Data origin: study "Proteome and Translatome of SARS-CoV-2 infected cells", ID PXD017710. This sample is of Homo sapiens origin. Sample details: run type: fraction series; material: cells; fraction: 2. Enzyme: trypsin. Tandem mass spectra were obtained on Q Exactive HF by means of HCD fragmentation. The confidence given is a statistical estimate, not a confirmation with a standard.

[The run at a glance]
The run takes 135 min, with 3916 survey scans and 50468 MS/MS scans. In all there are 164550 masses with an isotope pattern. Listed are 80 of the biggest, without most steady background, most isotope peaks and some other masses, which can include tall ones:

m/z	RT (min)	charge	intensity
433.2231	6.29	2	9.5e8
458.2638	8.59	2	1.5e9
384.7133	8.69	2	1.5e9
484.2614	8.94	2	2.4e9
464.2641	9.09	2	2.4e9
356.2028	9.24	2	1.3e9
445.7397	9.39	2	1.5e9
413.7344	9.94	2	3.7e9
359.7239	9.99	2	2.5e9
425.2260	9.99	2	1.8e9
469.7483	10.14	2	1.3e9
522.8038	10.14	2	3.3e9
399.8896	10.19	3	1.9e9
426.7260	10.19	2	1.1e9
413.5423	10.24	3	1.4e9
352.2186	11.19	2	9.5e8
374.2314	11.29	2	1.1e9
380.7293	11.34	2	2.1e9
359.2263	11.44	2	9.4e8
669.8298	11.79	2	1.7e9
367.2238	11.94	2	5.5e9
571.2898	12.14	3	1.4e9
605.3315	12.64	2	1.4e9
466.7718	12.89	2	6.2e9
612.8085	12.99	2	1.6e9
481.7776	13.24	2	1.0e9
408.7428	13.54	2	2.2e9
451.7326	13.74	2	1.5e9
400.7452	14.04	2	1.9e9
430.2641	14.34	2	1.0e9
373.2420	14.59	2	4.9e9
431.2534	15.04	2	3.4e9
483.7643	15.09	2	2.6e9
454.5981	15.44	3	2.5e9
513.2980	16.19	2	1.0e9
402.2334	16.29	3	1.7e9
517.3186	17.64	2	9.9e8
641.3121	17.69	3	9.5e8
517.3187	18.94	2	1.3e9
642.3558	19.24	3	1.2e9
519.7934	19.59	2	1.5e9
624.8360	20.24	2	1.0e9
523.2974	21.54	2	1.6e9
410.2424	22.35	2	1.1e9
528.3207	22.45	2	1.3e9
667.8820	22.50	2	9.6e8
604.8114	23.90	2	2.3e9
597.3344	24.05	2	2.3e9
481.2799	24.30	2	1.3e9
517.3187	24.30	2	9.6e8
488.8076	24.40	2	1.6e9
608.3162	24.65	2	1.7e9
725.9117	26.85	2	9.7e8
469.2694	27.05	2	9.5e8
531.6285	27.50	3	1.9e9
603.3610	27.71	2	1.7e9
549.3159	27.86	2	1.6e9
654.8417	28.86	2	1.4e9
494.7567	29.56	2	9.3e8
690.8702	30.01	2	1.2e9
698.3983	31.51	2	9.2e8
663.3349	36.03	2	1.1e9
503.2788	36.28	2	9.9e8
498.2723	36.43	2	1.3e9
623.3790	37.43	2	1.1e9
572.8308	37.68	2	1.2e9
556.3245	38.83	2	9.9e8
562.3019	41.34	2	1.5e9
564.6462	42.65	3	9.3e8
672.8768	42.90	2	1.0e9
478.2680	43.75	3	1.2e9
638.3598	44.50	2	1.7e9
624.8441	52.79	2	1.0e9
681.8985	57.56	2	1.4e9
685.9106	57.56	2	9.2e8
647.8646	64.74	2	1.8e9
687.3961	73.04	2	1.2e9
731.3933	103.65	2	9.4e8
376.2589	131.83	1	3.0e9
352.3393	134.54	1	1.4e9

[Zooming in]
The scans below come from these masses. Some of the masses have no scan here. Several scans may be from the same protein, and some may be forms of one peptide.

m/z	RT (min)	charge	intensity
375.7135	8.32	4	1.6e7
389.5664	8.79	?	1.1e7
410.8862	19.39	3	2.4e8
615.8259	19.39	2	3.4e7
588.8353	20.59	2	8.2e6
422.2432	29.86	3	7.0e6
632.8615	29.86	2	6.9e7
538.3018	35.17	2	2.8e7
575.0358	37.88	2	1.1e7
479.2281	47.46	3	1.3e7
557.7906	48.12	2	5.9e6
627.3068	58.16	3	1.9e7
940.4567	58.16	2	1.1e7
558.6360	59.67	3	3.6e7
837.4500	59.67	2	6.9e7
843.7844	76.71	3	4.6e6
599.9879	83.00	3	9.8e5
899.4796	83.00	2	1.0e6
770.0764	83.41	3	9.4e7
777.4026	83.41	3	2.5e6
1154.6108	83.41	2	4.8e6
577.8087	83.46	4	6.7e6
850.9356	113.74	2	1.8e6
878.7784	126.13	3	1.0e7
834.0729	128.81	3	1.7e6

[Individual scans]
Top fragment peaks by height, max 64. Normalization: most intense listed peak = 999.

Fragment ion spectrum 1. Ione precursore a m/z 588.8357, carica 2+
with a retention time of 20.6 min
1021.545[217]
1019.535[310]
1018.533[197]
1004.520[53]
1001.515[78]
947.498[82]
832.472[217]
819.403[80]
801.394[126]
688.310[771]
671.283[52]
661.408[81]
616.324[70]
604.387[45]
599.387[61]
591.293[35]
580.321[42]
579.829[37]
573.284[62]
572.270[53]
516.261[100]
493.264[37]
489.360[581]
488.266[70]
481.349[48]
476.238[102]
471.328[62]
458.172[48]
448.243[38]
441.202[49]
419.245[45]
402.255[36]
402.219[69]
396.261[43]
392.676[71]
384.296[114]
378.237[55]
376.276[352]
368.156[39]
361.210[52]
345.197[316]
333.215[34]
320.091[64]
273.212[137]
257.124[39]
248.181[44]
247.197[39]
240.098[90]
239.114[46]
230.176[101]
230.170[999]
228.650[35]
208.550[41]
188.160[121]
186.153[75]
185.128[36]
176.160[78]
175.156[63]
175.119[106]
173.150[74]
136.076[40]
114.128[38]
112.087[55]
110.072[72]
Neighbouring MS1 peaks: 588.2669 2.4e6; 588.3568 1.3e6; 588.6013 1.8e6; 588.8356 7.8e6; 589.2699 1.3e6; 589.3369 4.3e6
Marked peaks: 230.170 [tag ion], 345.197 [b1+], 376.276 [y1+], 402.219 [b2+], 488.266 [a3+], 489.360 [y2+], 516.261 [b3+], 573.284 [b4+], 579.829 [p-H2O++], 580.321 [p-NH3++], 604.387 [y3+], 661.408 [y4+], 671.283 [b5-NH3+], 688.310 [b5+], 801.394 [b6+], 832.472 [y6+]
Possible peptides:
* (tmt)-DGNGDLK(tmt), very strong

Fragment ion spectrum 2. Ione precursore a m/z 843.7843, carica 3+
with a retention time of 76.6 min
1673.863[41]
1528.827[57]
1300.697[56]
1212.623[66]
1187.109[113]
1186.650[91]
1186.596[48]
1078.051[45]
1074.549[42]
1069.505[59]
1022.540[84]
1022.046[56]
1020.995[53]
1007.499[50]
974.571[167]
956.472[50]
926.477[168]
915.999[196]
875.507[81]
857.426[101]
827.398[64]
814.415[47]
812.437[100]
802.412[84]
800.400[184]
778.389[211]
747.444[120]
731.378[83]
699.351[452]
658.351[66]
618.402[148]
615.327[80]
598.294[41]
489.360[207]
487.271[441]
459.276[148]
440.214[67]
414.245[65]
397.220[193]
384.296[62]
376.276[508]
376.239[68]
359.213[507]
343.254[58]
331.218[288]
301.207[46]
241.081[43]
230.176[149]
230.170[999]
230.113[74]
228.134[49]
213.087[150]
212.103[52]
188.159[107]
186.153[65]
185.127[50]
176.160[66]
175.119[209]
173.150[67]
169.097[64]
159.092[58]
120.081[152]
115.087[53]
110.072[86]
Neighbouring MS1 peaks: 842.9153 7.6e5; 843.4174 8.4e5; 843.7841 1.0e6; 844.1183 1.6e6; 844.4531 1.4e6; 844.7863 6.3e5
Marked peaks: 120.081 [imm(F)], 212.103 [internal NP], 213.087 [internal PD], 228.134 [internal LN], 230.170 [tag ion], 331.218 [a1+], 359.213 [b1+], 376.276 [y1+], 440.214 [internal PDLN], 459.276 [a2+], 487.271 [b2+], 489.360 [y2+], 615.327 [b8++], 618.402 [y3+], 699.351 [b4+], 747.444 [y4+], 778.389 [b11++], 812.437 [b5+], 875.507 [y5+], 915.999 [y13++], 926.477 [b6+], 956.472 [b14++], 974.571 [y6+], 1020.995 [b15++], 1022.046 [y15++], 1022.540 [y15++ isotope], 1186.650 [y8+], 1212.623 [b8-NH3+], 1300.697 [y9+]
Possible peptides:
* (tmt)-EQPDLNFRNPDVQEEIK(tmt), very strong

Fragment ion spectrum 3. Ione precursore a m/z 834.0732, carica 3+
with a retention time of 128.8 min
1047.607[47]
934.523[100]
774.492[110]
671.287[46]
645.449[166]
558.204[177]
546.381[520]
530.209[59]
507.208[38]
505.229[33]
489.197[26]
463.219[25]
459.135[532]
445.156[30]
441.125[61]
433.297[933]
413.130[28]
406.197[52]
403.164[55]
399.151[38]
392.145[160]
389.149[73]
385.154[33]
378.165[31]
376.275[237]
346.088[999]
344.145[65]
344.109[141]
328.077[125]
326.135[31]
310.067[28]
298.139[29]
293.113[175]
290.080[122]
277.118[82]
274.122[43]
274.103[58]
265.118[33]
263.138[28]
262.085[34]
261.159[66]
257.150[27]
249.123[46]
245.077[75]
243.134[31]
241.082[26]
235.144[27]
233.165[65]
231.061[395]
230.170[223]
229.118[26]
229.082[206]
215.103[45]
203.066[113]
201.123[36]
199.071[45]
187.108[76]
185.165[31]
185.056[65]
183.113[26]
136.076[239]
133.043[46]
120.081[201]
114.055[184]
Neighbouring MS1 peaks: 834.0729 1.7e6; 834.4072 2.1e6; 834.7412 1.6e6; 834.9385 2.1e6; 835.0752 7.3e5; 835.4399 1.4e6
Marked peaks: 114.055 [b1+], 120.081 [imm(F)], 133.043 [imm(C(cam))], 136.076 [imm(Y)], 187.108 [internal DV-CO], 201.123 [internal EV-CO], 203.066 [internal DD-CO], 215.103 [internal DV], 229.082 [b2+], 229.118 [internal EV], 230.170 [tag ion], 231.061 [internal DD], 233.165 [internal LF-CO], 235.144 [internal VY-CO], 243.134 [internal EL], 245.077 [internal ED], 249.123 [internal FE-CO], 261.159 [internal LF], 262.085 [internal C(cam)E-CO], 263.138 [internal VY], 265.118 [internal YE-CO], 274.122 [internal LC(cam)], 277.118 [internal FE], 290.080 [internal C(cam)E], 293.113 [internal YE], 326.135 [internal EDV-H2O], 344.109 [b3+], 344.145 [internal EDV], 346.088 [internal DDD], 376.275 [y1+], 378.165 [internal DVY], 385.154 [internal ELC(cam)-H2O], 389.149 [internal C(cam)EV], 392.145 [internal FED], 403.164 [internal ELC(cam)], 406.197 [internal YEL], 433.297 [y2+], 441.125 [b4-H2O+], 445.156 [internal DDDV], 459.135 [b4+], 505.229 [internal LFED], 507.208 [internal EDVY], 530.209 [a5+], 546.381 [y3+], 558.204 [b5+], 645.449 [y4+], 671.287 [b6+], 774.492 [y5+], 934.523 [y6+], 1047.607 [y7+]
Possible peptides:
* (ac)-ADDDVLFEDVYELC(cam)EVIGK(tmt), very strong

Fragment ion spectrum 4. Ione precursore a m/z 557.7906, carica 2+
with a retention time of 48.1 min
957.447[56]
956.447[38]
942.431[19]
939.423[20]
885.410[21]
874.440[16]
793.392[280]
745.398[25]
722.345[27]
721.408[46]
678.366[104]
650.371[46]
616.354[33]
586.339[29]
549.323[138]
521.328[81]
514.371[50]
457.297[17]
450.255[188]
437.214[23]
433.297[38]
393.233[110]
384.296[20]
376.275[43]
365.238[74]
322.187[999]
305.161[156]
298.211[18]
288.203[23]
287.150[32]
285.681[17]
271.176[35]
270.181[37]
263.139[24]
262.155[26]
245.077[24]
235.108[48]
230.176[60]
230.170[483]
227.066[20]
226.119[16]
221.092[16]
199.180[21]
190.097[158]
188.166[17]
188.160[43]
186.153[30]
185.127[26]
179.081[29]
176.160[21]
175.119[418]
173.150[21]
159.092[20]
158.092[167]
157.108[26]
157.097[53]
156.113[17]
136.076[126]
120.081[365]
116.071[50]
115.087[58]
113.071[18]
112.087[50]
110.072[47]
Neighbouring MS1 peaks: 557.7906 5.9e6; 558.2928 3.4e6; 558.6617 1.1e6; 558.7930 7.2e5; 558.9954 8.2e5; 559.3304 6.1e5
Marked peaks: 112.087 [imm(R-NH3)], 120.081 [imm(F)], 136.076 [imm(Y)], 157.097 [internal GV], 157.108 [y1-H2O+], 158.092 [y1-NH3+], 175.119 [y1+], 227.066 [internal ED-H2O], 230.170 [tag ion], 245.077 [internal ED], 305.161 [y2-NH3+], 322.187 [y2+], 365.238 [a1+], 393.233 [b1+], 437.214 [y3+], 450.255 [b2+], 521.328 [a3+], 549.323 [b3+], 650.371 [a4+], 678.366 [b4+], 722.345 [y6+], 793.392 [b5+]
Possible peptides:
* (tmt)-YGVEDFR, very strong

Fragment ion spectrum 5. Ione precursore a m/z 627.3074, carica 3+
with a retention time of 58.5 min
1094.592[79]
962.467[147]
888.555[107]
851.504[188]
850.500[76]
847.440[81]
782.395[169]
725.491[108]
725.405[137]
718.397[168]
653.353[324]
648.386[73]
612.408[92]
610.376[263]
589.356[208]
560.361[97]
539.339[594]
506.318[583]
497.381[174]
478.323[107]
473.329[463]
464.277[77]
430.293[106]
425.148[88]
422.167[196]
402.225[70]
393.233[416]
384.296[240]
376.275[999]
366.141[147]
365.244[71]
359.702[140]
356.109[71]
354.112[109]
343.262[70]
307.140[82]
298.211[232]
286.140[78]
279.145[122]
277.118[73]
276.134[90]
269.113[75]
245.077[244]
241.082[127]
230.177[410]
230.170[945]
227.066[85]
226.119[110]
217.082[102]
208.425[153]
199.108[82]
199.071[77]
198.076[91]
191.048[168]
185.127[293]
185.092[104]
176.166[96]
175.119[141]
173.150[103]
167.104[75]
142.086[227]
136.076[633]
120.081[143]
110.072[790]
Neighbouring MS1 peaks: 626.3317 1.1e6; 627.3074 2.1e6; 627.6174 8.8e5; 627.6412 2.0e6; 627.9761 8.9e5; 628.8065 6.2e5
Marked peaks: 136.076 [imm(Y)], 230.170 [tag ion], 376.275 [y1+], 393.233 [b1+], 478.323 [a2+], 506.318 [b2+], 539.339 [y2+], 589.356 [b3-CH4SO+], 610.376 [y3+], 653.353 [b3+], 718.397 [b4-CH4SO+], 725.405 [y4+], 782.395 [b4+], 847.440 [b5-CH4SO+], 962.467 [b6-CH4SO+]
Possible peptides:
* (tmt)-YLM(ox)EEDEDAYK(tmt), very strong

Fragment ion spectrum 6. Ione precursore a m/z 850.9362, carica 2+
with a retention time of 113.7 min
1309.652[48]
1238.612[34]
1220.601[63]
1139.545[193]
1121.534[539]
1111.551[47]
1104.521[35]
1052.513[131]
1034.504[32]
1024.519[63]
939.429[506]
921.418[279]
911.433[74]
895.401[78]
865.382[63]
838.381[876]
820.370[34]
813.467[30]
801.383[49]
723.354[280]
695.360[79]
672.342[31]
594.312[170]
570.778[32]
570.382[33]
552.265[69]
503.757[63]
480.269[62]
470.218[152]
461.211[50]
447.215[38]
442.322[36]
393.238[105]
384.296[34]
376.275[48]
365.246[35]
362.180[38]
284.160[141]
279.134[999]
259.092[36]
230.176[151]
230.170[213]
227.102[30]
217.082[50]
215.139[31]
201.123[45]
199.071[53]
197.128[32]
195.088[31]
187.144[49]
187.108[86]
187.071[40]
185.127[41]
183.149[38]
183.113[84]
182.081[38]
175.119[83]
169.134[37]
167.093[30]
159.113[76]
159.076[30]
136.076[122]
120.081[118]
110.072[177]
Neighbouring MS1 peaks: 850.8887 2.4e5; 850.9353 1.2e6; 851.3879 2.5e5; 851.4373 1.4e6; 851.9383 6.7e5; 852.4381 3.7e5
Marked peaks: 136.076 [imm(Y)], 159.113 [internal SV-CO], 182.081 [y1+], 183.113 [internal LS-H2O], 185.127 [internal AL], 187.108 [internal SV], 187.144 [internal TL-CO], 197.128 [internal TL-H2O], 199.071 [internal DT-H2O], 201.123 [internal LS], 215.139 [internal TL], 217.082 [internal DT], 230.170 [tag ion], 279.134 [y2+], 393.238 [b1+], 480.269 [b2+], 594.312 [b3+], 695.360 [a4+], 723.354 [b4+], 820.370 [b5-H2O+], 838.381 [b5+], 911.433 [a6+], 921.418 [b6-H2O+], 939.429 [b6+], 1024.519 [a7+], 1034.504 [b7-H2O+], 1052.513 [b7+], 1111.551 [a8+], 1121.534 [b8-H2O+], 1139.545 [b8+], 1220.601 [b9-H2O+], 1238.612 [b9+], 1309.652 [b10+]
Possible peptides:
* (tmt)-YSNEDTLSVALPY, very strong

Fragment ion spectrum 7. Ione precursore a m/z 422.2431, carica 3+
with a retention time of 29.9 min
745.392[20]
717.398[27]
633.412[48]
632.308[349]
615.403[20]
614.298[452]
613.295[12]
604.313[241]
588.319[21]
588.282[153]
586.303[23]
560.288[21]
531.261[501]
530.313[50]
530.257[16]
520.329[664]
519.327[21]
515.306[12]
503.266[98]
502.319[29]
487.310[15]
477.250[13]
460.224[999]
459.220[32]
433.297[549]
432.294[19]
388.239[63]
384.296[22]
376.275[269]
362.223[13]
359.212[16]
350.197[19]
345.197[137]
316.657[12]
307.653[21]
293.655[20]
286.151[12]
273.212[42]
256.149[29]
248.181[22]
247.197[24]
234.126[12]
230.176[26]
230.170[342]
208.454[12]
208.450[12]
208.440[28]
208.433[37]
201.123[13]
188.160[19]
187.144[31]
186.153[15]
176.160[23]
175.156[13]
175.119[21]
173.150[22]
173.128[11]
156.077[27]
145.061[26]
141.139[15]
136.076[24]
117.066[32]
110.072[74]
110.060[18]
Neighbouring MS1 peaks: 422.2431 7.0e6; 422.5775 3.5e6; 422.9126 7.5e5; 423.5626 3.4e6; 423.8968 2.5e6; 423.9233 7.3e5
Marked peaks: 117.066 [internal SG-CO], 145.061 [internal SG], 173.128 [internal LS-CO], 201.123 [internal LS], 230.170 [tag ion], 345.197 [b1+], 376.275 [y1+], 433.297 [y2+], 460.224 [b2+], 502.319 [y3-H2O+], 503.266 [a3+], 520.329 [y3+], 531.261 [b3+], 604.313 [a4+], 614.298 [b4-H2O+], 615.403 [y4-H2O+], 632.308 [b4+], 633.412 [y4+], 717.398 [a5+], 745.392 [b5+]
Possible peptides:
* (tmt)-DDATLSGK(tmt), very strong

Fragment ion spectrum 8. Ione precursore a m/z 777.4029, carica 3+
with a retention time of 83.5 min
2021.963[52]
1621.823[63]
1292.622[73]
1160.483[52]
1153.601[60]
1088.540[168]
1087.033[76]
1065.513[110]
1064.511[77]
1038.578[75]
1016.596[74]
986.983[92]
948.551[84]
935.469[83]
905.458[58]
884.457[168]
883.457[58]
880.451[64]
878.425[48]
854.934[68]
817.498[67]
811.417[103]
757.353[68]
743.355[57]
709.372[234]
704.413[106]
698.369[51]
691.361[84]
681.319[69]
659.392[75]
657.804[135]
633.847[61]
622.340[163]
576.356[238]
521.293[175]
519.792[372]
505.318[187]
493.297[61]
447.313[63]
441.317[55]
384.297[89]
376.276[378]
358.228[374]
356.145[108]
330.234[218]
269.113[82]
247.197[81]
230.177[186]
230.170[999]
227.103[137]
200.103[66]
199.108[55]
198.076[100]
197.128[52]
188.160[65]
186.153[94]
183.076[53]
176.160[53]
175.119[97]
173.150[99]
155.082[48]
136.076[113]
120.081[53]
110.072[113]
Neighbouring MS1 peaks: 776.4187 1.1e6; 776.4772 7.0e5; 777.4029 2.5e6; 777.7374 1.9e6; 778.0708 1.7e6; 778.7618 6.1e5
Marked peaks: nothing assigned
Possible peptides: no reliable match

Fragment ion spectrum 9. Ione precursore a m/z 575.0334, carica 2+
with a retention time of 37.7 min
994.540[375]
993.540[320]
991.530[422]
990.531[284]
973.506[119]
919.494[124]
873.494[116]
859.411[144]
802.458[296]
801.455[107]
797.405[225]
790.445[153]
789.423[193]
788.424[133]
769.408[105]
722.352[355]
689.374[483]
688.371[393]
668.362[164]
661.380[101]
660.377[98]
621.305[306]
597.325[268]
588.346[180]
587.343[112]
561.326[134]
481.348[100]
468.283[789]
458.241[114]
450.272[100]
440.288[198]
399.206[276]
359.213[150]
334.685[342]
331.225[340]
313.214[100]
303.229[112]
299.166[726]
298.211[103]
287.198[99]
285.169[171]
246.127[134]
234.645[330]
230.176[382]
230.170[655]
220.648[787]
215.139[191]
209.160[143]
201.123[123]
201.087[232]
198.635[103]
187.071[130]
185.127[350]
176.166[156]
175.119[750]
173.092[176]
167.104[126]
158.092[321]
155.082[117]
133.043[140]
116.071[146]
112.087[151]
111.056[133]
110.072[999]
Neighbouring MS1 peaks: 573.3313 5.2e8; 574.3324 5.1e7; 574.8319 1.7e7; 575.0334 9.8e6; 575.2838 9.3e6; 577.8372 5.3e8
Marked peaks: nothing assigned
Possible peptides: unidentified

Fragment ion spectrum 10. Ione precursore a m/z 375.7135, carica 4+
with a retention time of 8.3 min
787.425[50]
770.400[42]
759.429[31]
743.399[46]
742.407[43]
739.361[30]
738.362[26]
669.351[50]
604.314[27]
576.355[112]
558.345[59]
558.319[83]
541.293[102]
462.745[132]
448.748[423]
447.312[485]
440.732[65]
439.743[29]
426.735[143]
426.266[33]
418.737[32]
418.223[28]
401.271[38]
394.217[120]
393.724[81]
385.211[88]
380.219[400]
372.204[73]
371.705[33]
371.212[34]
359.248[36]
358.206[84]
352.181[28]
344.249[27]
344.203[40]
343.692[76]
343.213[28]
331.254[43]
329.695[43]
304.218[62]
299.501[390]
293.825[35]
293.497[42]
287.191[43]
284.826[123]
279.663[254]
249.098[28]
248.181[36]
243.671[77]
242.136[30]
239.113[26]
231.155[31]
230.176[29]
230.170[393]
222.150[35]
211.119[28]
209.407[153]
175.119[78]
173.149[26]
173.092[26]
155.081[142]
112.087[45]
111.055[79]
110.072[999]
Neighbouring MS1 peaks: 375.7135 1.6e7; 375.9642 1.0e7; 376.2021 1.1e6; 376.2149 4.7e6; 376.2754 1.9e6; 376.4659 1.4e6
Marked peaks: 110.072 [imm(H)], 112.087 [imm(R-NH3)], 211.119 [internal TH-CO], 222.150 [b2++], 230.170 [tag ion], 239.113 [internal TH], 279.663 [b3++], 287.191 [b1+], 343.692 [b4++], 359.248 [y1-NH3+], 371.212 [p-H2O++++], 385.211 [b5-H2O++], 394.217 [b5++], 426.266 [b2-NH3+], 447.312 [y2+], 462.745 [b6++], 541.293 [b3-NH3+], 558.319 [b3+], 558.345 [y3-H2O+], 576.355 [y3+], 669.351 [b4-NH3+], 759.429 [a5+], 770.400 [b5-NH3+], 787.425 [b5+]
Possible peptides:
* (tmt)-GRDQTHEAK(tmt), very strong

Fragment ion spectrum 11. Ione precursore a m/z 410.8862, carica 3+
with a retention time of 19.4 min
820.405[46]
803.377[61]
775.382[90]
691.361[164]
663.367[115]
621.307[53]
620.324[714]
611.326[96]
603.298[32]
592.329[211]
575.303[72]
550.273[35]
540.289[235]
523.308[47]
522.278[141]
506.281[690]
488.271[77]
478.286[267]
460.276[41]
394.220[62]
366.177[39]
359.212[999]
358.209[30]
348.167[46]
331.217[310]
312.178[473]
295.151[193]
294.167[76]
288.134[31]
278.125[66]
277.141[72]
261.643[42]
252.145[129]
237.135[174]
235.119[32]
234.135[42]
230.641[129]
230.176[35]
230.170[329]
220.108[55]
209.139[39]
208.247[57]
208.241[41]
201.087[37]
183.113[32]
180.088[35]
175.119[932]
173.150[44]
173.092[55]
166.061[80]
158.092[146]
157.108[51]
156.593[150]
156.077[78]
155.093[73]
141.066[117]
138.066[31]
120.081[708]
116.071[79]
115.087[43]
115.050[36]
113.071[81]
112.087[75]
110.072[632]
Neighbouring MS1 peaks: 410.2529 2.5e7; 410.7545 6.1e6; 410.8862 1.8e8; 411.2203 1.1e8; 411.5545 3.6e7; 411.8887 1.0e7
Marked peaks: 110.072 [imm(H)], 112.087 [imm(R-NH3)], 120.081 [imm(F)], 156.593 [y2++], 157.108 [y1-H2O+], 158.092 [y1-NH3+], 173.092 [internal AE-CO], 175.119 [y1+], 201.087 [internal AE], 209.139 [internal VH-CO], 230.170 [tag ion], 237.135 [internal VH], 261.643 [y4-H2O++], 294.167 [y2-H2O+], 295.151 [y2-NH3+], 312.178 [y2+], 331.217 [a1+], 348.167 [internal EVH-H2O], 359.212 [b1+], 366.177 [internal EVH], 394.220 [y3-NH3+], 478.286 [a2+], 488.271 [b2-H2O+], 506.281 [b2+], 522.278 [y4-H2O+], 540.289 [y4+], 592.329 [a3+], 603.298 [b3-NH3+], 611.326 [y5+], 620.324 [b3+], 663.367 [a4+], 691.361 [b4+], 803.377 [b5-NH3+], 820.405 [b5+]
Possible peptides:
* (tmt)-EFNAEVHR, very strong

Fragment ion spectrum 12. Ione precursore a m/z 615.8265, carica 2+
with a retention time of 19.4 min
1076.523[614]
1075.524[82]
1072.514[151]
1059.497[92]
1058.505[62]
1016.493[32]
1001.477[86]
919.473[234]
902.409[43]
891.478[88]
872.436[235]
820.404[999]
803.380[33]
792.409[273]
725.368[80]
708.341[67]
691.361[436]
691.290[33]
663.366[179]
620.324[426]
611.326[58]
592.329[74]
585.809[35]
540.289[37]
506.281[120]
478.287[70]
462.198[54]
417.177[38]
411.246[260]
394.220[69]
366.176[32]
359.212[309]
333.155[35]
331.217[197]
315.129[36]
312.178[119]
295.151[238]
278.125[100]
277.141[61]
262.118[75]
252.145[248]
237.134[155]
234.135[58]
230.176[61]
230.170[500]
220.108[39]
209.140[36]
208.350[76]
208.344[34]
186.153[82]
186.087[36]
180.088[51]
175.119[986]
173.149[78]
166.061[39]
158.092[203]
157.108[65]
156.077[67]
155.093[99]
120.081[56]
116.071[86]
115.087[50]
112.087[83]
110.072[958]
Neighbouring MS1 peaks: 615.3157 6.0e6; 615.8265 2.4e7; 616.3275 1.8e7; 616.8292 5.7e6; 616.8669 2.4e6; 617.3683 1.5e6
The same neutral mass as scan 11, at another charge and at about the same time. Recurring here: scan 11's b2+, b3+, b4+, b5+, y1+, y2+, y4+ and y5+.
Marked peaks: 110.072 [imm(H)], 112.087 [imm(R-NH3)], 120.081 [imm(F)], 157.108 [y1-H2O+], 158.092 [y1-NH3+], 175.119 [y1+], 186.087 [internal NA], 209.140 [internal VH-CO], 230.170 [tag ion], 237.134 [internal VH], 262.118 [internal FN], 295.151 [y2-NH3+], 312.178 [y2+], 315.129 [internal NAE], 331.217 [a1+], 333.155 [internal FNA], 359.212 [b1+], 366.176 [internal EVH], 394.220 [y3-NH3+], 411.246 [y3+], 462.198 [internal FNAE], 478.287 [a2+], 506.281 [b2+], 540.289 [y4+], 592.329 [a3+], 611.326 [y5+], 620.324 [b3+], 663.366 [a4+], 691.361 [b4+], 708.341 [y6-NH3+], 725.368 [y6+], 792.409 [a5+], 803.380 [b5-NH3+], 820.404 [b5+], 872.436 [y7+], 891.478 [a6+], 919.473 [b6+]
Possible peptides:
* (tmt)-EFNAEVHR, very strong

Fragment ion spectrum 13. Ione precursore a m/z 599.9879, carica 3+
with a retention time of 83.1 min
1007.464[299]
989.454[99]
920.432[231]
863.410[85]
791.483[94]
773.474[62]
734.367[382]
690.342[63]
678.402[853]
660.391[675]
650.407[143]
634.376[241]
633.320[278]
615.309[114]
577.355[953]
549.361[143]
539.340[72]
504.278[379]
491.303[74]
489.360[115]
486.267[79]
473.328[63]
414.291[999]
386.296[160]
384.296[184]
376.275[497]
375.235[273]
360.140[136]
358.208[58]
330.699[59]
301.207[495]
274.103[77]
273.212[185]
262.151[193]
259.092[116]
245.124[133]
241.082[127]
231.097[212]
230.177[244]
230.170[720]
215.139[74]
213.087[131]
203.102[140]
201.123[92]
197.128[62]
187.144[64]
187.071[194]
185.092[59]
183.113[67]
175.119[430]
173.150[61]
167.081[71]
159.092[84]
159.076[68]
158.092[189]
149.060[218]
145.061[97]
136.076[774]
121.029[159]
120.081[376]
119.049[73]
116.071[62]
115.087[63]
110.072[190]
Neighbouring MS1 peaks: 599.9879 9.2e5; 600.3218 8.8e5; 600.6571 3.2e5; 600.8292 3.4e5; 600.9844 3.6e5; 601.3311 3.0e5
Marked peaks: 136.076 [imm(Y)], 145.061 [internal SG], 158.092 [y1-NH3+], 159.076 [internal GE-CO], 175.119 [y1+], 183.113 [internal LS-H2O], 187.071 [internal GE], 187.144 [internal TL-CO], 197.128 [internal TL-H2O], 201.123 [internal LS], 203.102 [internal ET-CO], 213.087 [internal ET-H2O], 215.139 [internal TL], 230.170 [tag ion], 231.097 [internal ET], 241.082 [internal EE-H2O], 245.124 [y2-NH3+], 259.092 [internal EE], 262.151 [y2+], 273.212 [a1+], 274.103 [internal SGE], 301.207 [b1+], 358.208 [y3-NH3+], 360.140 [internal ETE], 375.235 [y3+], 386.296 [a2+], 414.291 [b2+], 486.267 [y4-H2O+], 504.278 [y4+], 549.361 [a3+], 577.355 [b3+], 615.309 [y5-H2O+], 633.320 [y5+], 650.407 [a4+], 660.391 [b4-H2O+], 678.402 [b4+], 734.367 [y6+], 773.474 [b5-H2O+], 791.483 [b5+], 863.410 [y7+], 920.432 [y8+], 989.454 [y9-H2O+], 1007.464 [y9+]
Possible peptides:
* (tmt)-ALYTLSGETEELSR, very strong

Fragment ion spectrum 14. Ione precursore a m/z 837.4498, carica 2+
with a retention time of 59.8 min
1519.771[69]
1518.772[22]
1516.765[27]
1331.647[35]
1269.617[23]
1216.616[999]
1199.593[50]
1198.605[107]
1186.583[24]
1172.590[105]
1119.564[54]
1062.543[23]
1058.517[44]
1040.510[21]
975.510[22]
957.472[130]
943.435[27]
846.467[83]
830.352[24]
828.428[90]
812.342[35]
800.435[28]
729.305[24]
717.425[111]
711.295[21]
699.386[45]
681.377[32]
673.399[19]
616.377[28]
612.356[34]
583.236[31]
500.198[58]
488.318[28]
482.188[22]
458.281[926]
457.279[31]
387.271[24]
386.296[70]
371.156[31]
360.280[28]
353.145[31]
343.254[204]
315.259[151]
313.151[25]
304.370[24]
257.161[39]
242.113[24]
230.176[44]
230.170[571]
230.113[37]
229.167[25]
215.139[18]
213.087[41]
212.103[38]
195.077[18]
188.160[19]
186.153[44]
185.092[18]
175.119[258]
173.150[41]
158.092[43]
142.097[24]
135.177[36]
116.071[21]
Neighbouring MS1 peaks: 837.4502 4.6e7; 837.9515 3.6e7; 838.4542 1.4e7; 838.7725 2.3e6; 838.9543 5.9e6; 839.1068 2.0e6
Marked peaks: 158.092 [y1-NH3+], 175.119 [y1+], 185.092 [internal DP-CO], 212.103 [internal TQ-H2O], 213.087 [internal DP], 215.139 [internal TL], 230.113 [internal TQ], 230.170 [tag ion], 242.113 [internal PGS], 257.161 [y2-NH3+], 315.259 [a1+], 343.254 [b1+], 371.156 [internal PGSE], 387.271 [y3+], 458.281 [b2+], 488.318 [y4+], 500.198 [internal PGSEE], 612.356 [b4+], 616.377 [y5+], 681.377 [b5-H2O+], 699.386 [b5+], 717.425 [y6+], 800.435 [a6+], 828.428 [b6+], 846.467 [y7+], 957.472 [b7+], 975.510 [y8+], 1040.510 [b8-H2O+], 1058.517 [b8+], 1062.543 [y9+], 1119.564 [y10+], 1186.583 [b9+], 1198.605 [y11-H2O+], 1199.593 [y11-NH3+], 1216.616 [y11+], 1269.617 [b10-H2O+], 1331.647 [y12+]
Possible peptides:
* (tmt)-LDPGSEETQTLVR, very strong

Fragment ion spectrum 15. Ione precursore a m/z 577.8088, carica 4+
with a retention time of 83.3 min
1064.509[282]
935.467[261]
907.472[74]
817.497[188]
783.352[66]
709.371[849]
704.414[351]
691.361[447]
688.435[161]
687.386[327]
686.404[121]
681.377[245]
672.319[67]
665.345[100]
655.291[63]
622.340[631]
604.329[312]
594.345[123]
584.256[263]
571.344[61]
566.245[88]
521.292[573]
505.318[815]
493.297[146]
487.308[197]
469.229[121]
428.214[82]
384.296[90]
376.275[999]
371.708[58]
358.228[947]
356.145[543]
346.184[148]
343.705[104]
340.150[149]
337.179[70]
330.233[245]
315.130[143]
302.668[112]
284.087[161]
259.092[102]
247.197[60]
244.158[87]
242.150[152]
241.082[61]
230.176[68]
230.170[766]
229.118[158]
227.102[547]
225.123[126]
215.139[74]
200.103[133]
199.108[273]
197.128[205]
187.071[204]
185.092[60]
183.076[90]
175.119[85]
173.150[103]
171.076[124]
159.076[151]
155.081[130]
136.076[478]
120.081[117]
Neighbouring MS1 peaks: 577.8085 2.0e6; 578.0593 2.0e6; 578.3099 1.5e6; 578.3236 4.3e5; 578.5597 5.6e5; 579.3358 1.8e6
Marked peaks: 136.076 [imm(Y)], 159.076 [internal DA-CO], 185.092 [internal SP], 187.071 [internal DA], 199.108 [internal PE-CO], 200.103 [internal AQ], 227.102 [internal PE], 229.118 [internal ID], 230.170 [tag ion], 241.082 [internal EE-H2O], 242.150 [internal QL], 244.158 [y2-H2O++], 259.092 [internal EE], 315.130 [internal DAQ], 330.233 [a1+], 343.705 [y4-H2O++], 356.145 [internal PEE], 358.228 [b1+], 376.275 [y1+], 428.214 [internal IDAQ], 469.229 [internal PEEI], 487.308 [y2-H2O+], 493.297 [a2+], 505.318 [y2+], 521.292 [b2+], 584.256 [internal PEEID], 594.345 [a3+], 604.329 [b3-H2O+], 622.340 [b3+], 655.291 [internal PEEIDA], 681.377 [a4+], 686.404 [y4-H2O+], 691.361 [b4-H2O+], 704.414 [y4+], 709.371 [b4+], 817.497 [y5+], 907.472 [a6+], 935.467 [b6+], 1064.509 [b7+]
Possible peptides:
* (tmt)-QYTSPEEIDAQLQAEK(tmt), very strong

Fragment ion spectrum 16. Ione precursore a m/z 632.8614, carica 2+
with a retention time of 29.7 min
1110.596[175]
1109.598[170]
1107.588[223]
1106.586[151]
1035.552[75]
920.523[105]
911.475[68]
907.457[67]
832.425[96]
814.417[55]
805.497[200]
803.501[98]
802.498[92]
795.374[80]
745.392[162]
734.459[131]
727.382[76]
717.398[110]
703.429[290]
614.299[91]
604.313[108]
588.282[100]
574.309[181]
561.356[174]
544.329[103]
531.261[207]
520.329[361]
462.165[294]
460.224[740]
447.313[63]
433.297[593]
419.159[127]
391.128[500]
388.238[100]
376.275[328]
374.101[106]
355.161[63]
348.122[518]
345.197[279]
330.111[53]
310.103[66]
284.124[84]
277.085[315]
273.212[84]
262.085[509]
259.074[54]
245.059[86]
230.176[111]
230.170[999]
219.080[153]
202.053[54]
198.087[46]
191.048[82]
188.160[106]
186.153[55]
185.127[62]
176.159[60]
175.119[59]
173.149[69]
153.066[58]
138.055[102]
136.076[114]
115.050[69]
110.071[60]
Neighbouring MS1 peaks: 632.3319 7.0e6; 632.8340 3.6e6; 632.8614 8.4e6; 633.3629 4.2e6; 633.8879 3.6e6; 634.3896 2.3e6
The same neutral mass as scan 7, in a different charge state and at about the same time. The peaks in common include that scan's b1+, b2+, b3+, b5+, y1+, y2+ and y3+.
Marked peaks: 230.170 [tag ion], 345.197 [b1+], 376.275 [y1+], 433.297 [y2+], 460.224 [b2+], 520.329 [y3+], 531.261 [b3+], 614.299 [b4-H2O+], 717.398 [a5+], 727.382 [b5-H2O+], 734.459 [y5+], 745.392 [b5+], 805.497 [y6+], 814.417 [b6-H2O+], 832.425 [b6+], 920.523 [y7+]
Possible peptides:
* (tmt)-DDATLSGK(tmt), very strong

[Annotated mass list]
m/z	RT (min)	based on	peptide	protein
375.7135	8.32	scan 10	(tmt)-GRDQTHEAK(tmt)	THOC5
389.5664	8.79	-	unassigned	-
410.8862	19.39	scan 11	(tmt)-EFNAEVHR	RPL5
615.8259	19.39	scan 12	(tmt)-EFNAEVHR	RPL5
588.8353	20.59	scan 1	(tmt)-DGNGDLK(tmt)	SLC3A1
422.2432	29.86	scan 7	(tmt)-DDATLSGK(tmt)	PDAP1
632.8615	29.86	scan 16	(tmt)-DDATLSGK(tmt)	PDAP1
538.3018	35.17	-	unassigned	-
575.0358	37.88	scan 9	unassigned	-
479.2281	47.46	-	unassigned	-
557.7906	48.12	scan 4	(tmt)-YGVEDFR	SLC3A1
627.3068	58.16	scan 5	(tmt)-YLM(ox)EEDEDAYK(tmt)	RPL5
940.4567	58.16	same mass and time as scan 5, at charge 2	(tmt)-YLM(ox)EEDEDAYK(tmt)	RPL5
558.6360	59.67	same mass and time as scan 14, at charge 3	(tmt)-LDPGSEETQTLVR	EEF1G
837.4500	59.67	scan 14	(tmt)-LDPGSEETQTLVR	EEF1G
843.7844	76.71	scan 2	(tmt)-EQPDLNFRNPDVQEEIK(tmt)	SLC3A1
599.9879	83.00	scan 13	(tmt)-ALYTLSGETEELSR	CAMSAP3
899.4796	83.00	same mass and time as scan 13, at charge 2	(tmt)-ALYTLSGETEELSR	CAMSAP3
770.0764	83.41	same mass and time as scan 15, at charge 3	(tmt)-QYTSPEEIDAQLQAEK(tmt)	PDAP1
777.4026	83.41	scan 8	unassigned	-
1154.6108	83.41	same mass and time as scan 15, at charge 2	(tmt)-QYTSPEEIDAQLQAEK(tmt)	PDAP1
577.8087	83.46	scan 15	(tmt)-QYTSPEEIDAQLQAEK(tmt)	PDAP1
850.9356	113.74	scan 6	(tmt)-YSNEDTLSVALPY	EEF1G
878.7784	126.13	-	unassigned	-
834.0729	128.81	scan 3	(ac)-ADDDVLFEDVYELC(cam)EVIGK(tmt)	CASK

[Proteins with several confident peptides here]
- Scans 1, 2 and 4: 3 peptides of Amino acid transporter heavy chain SLC3A1 (SLC3A1, Q07837). These scans cover residues 137-143, 175-181 and 281-297 of its 685 residues.
- Scans 5, 11 and 12: 2 peptides of Large ribosomal subunit protein uL18 (RPL5, P46777). These scans cover residues 189-196 and 210-220 of its 297 residues.
- Scans 6 and 14: 2 peptides of Elongation factor 1-gamma (EEF1G, P26641). These scans cover residues 297-309 and 402-414 of its 437 residues.
- Scans 7, 15 and 16: 2 peptides of 28 kDa heat- and acid-stable phosphoprotein (PDAP1, Q13442). These scans cover residues 16-31 and 165-172 of its 181 residues.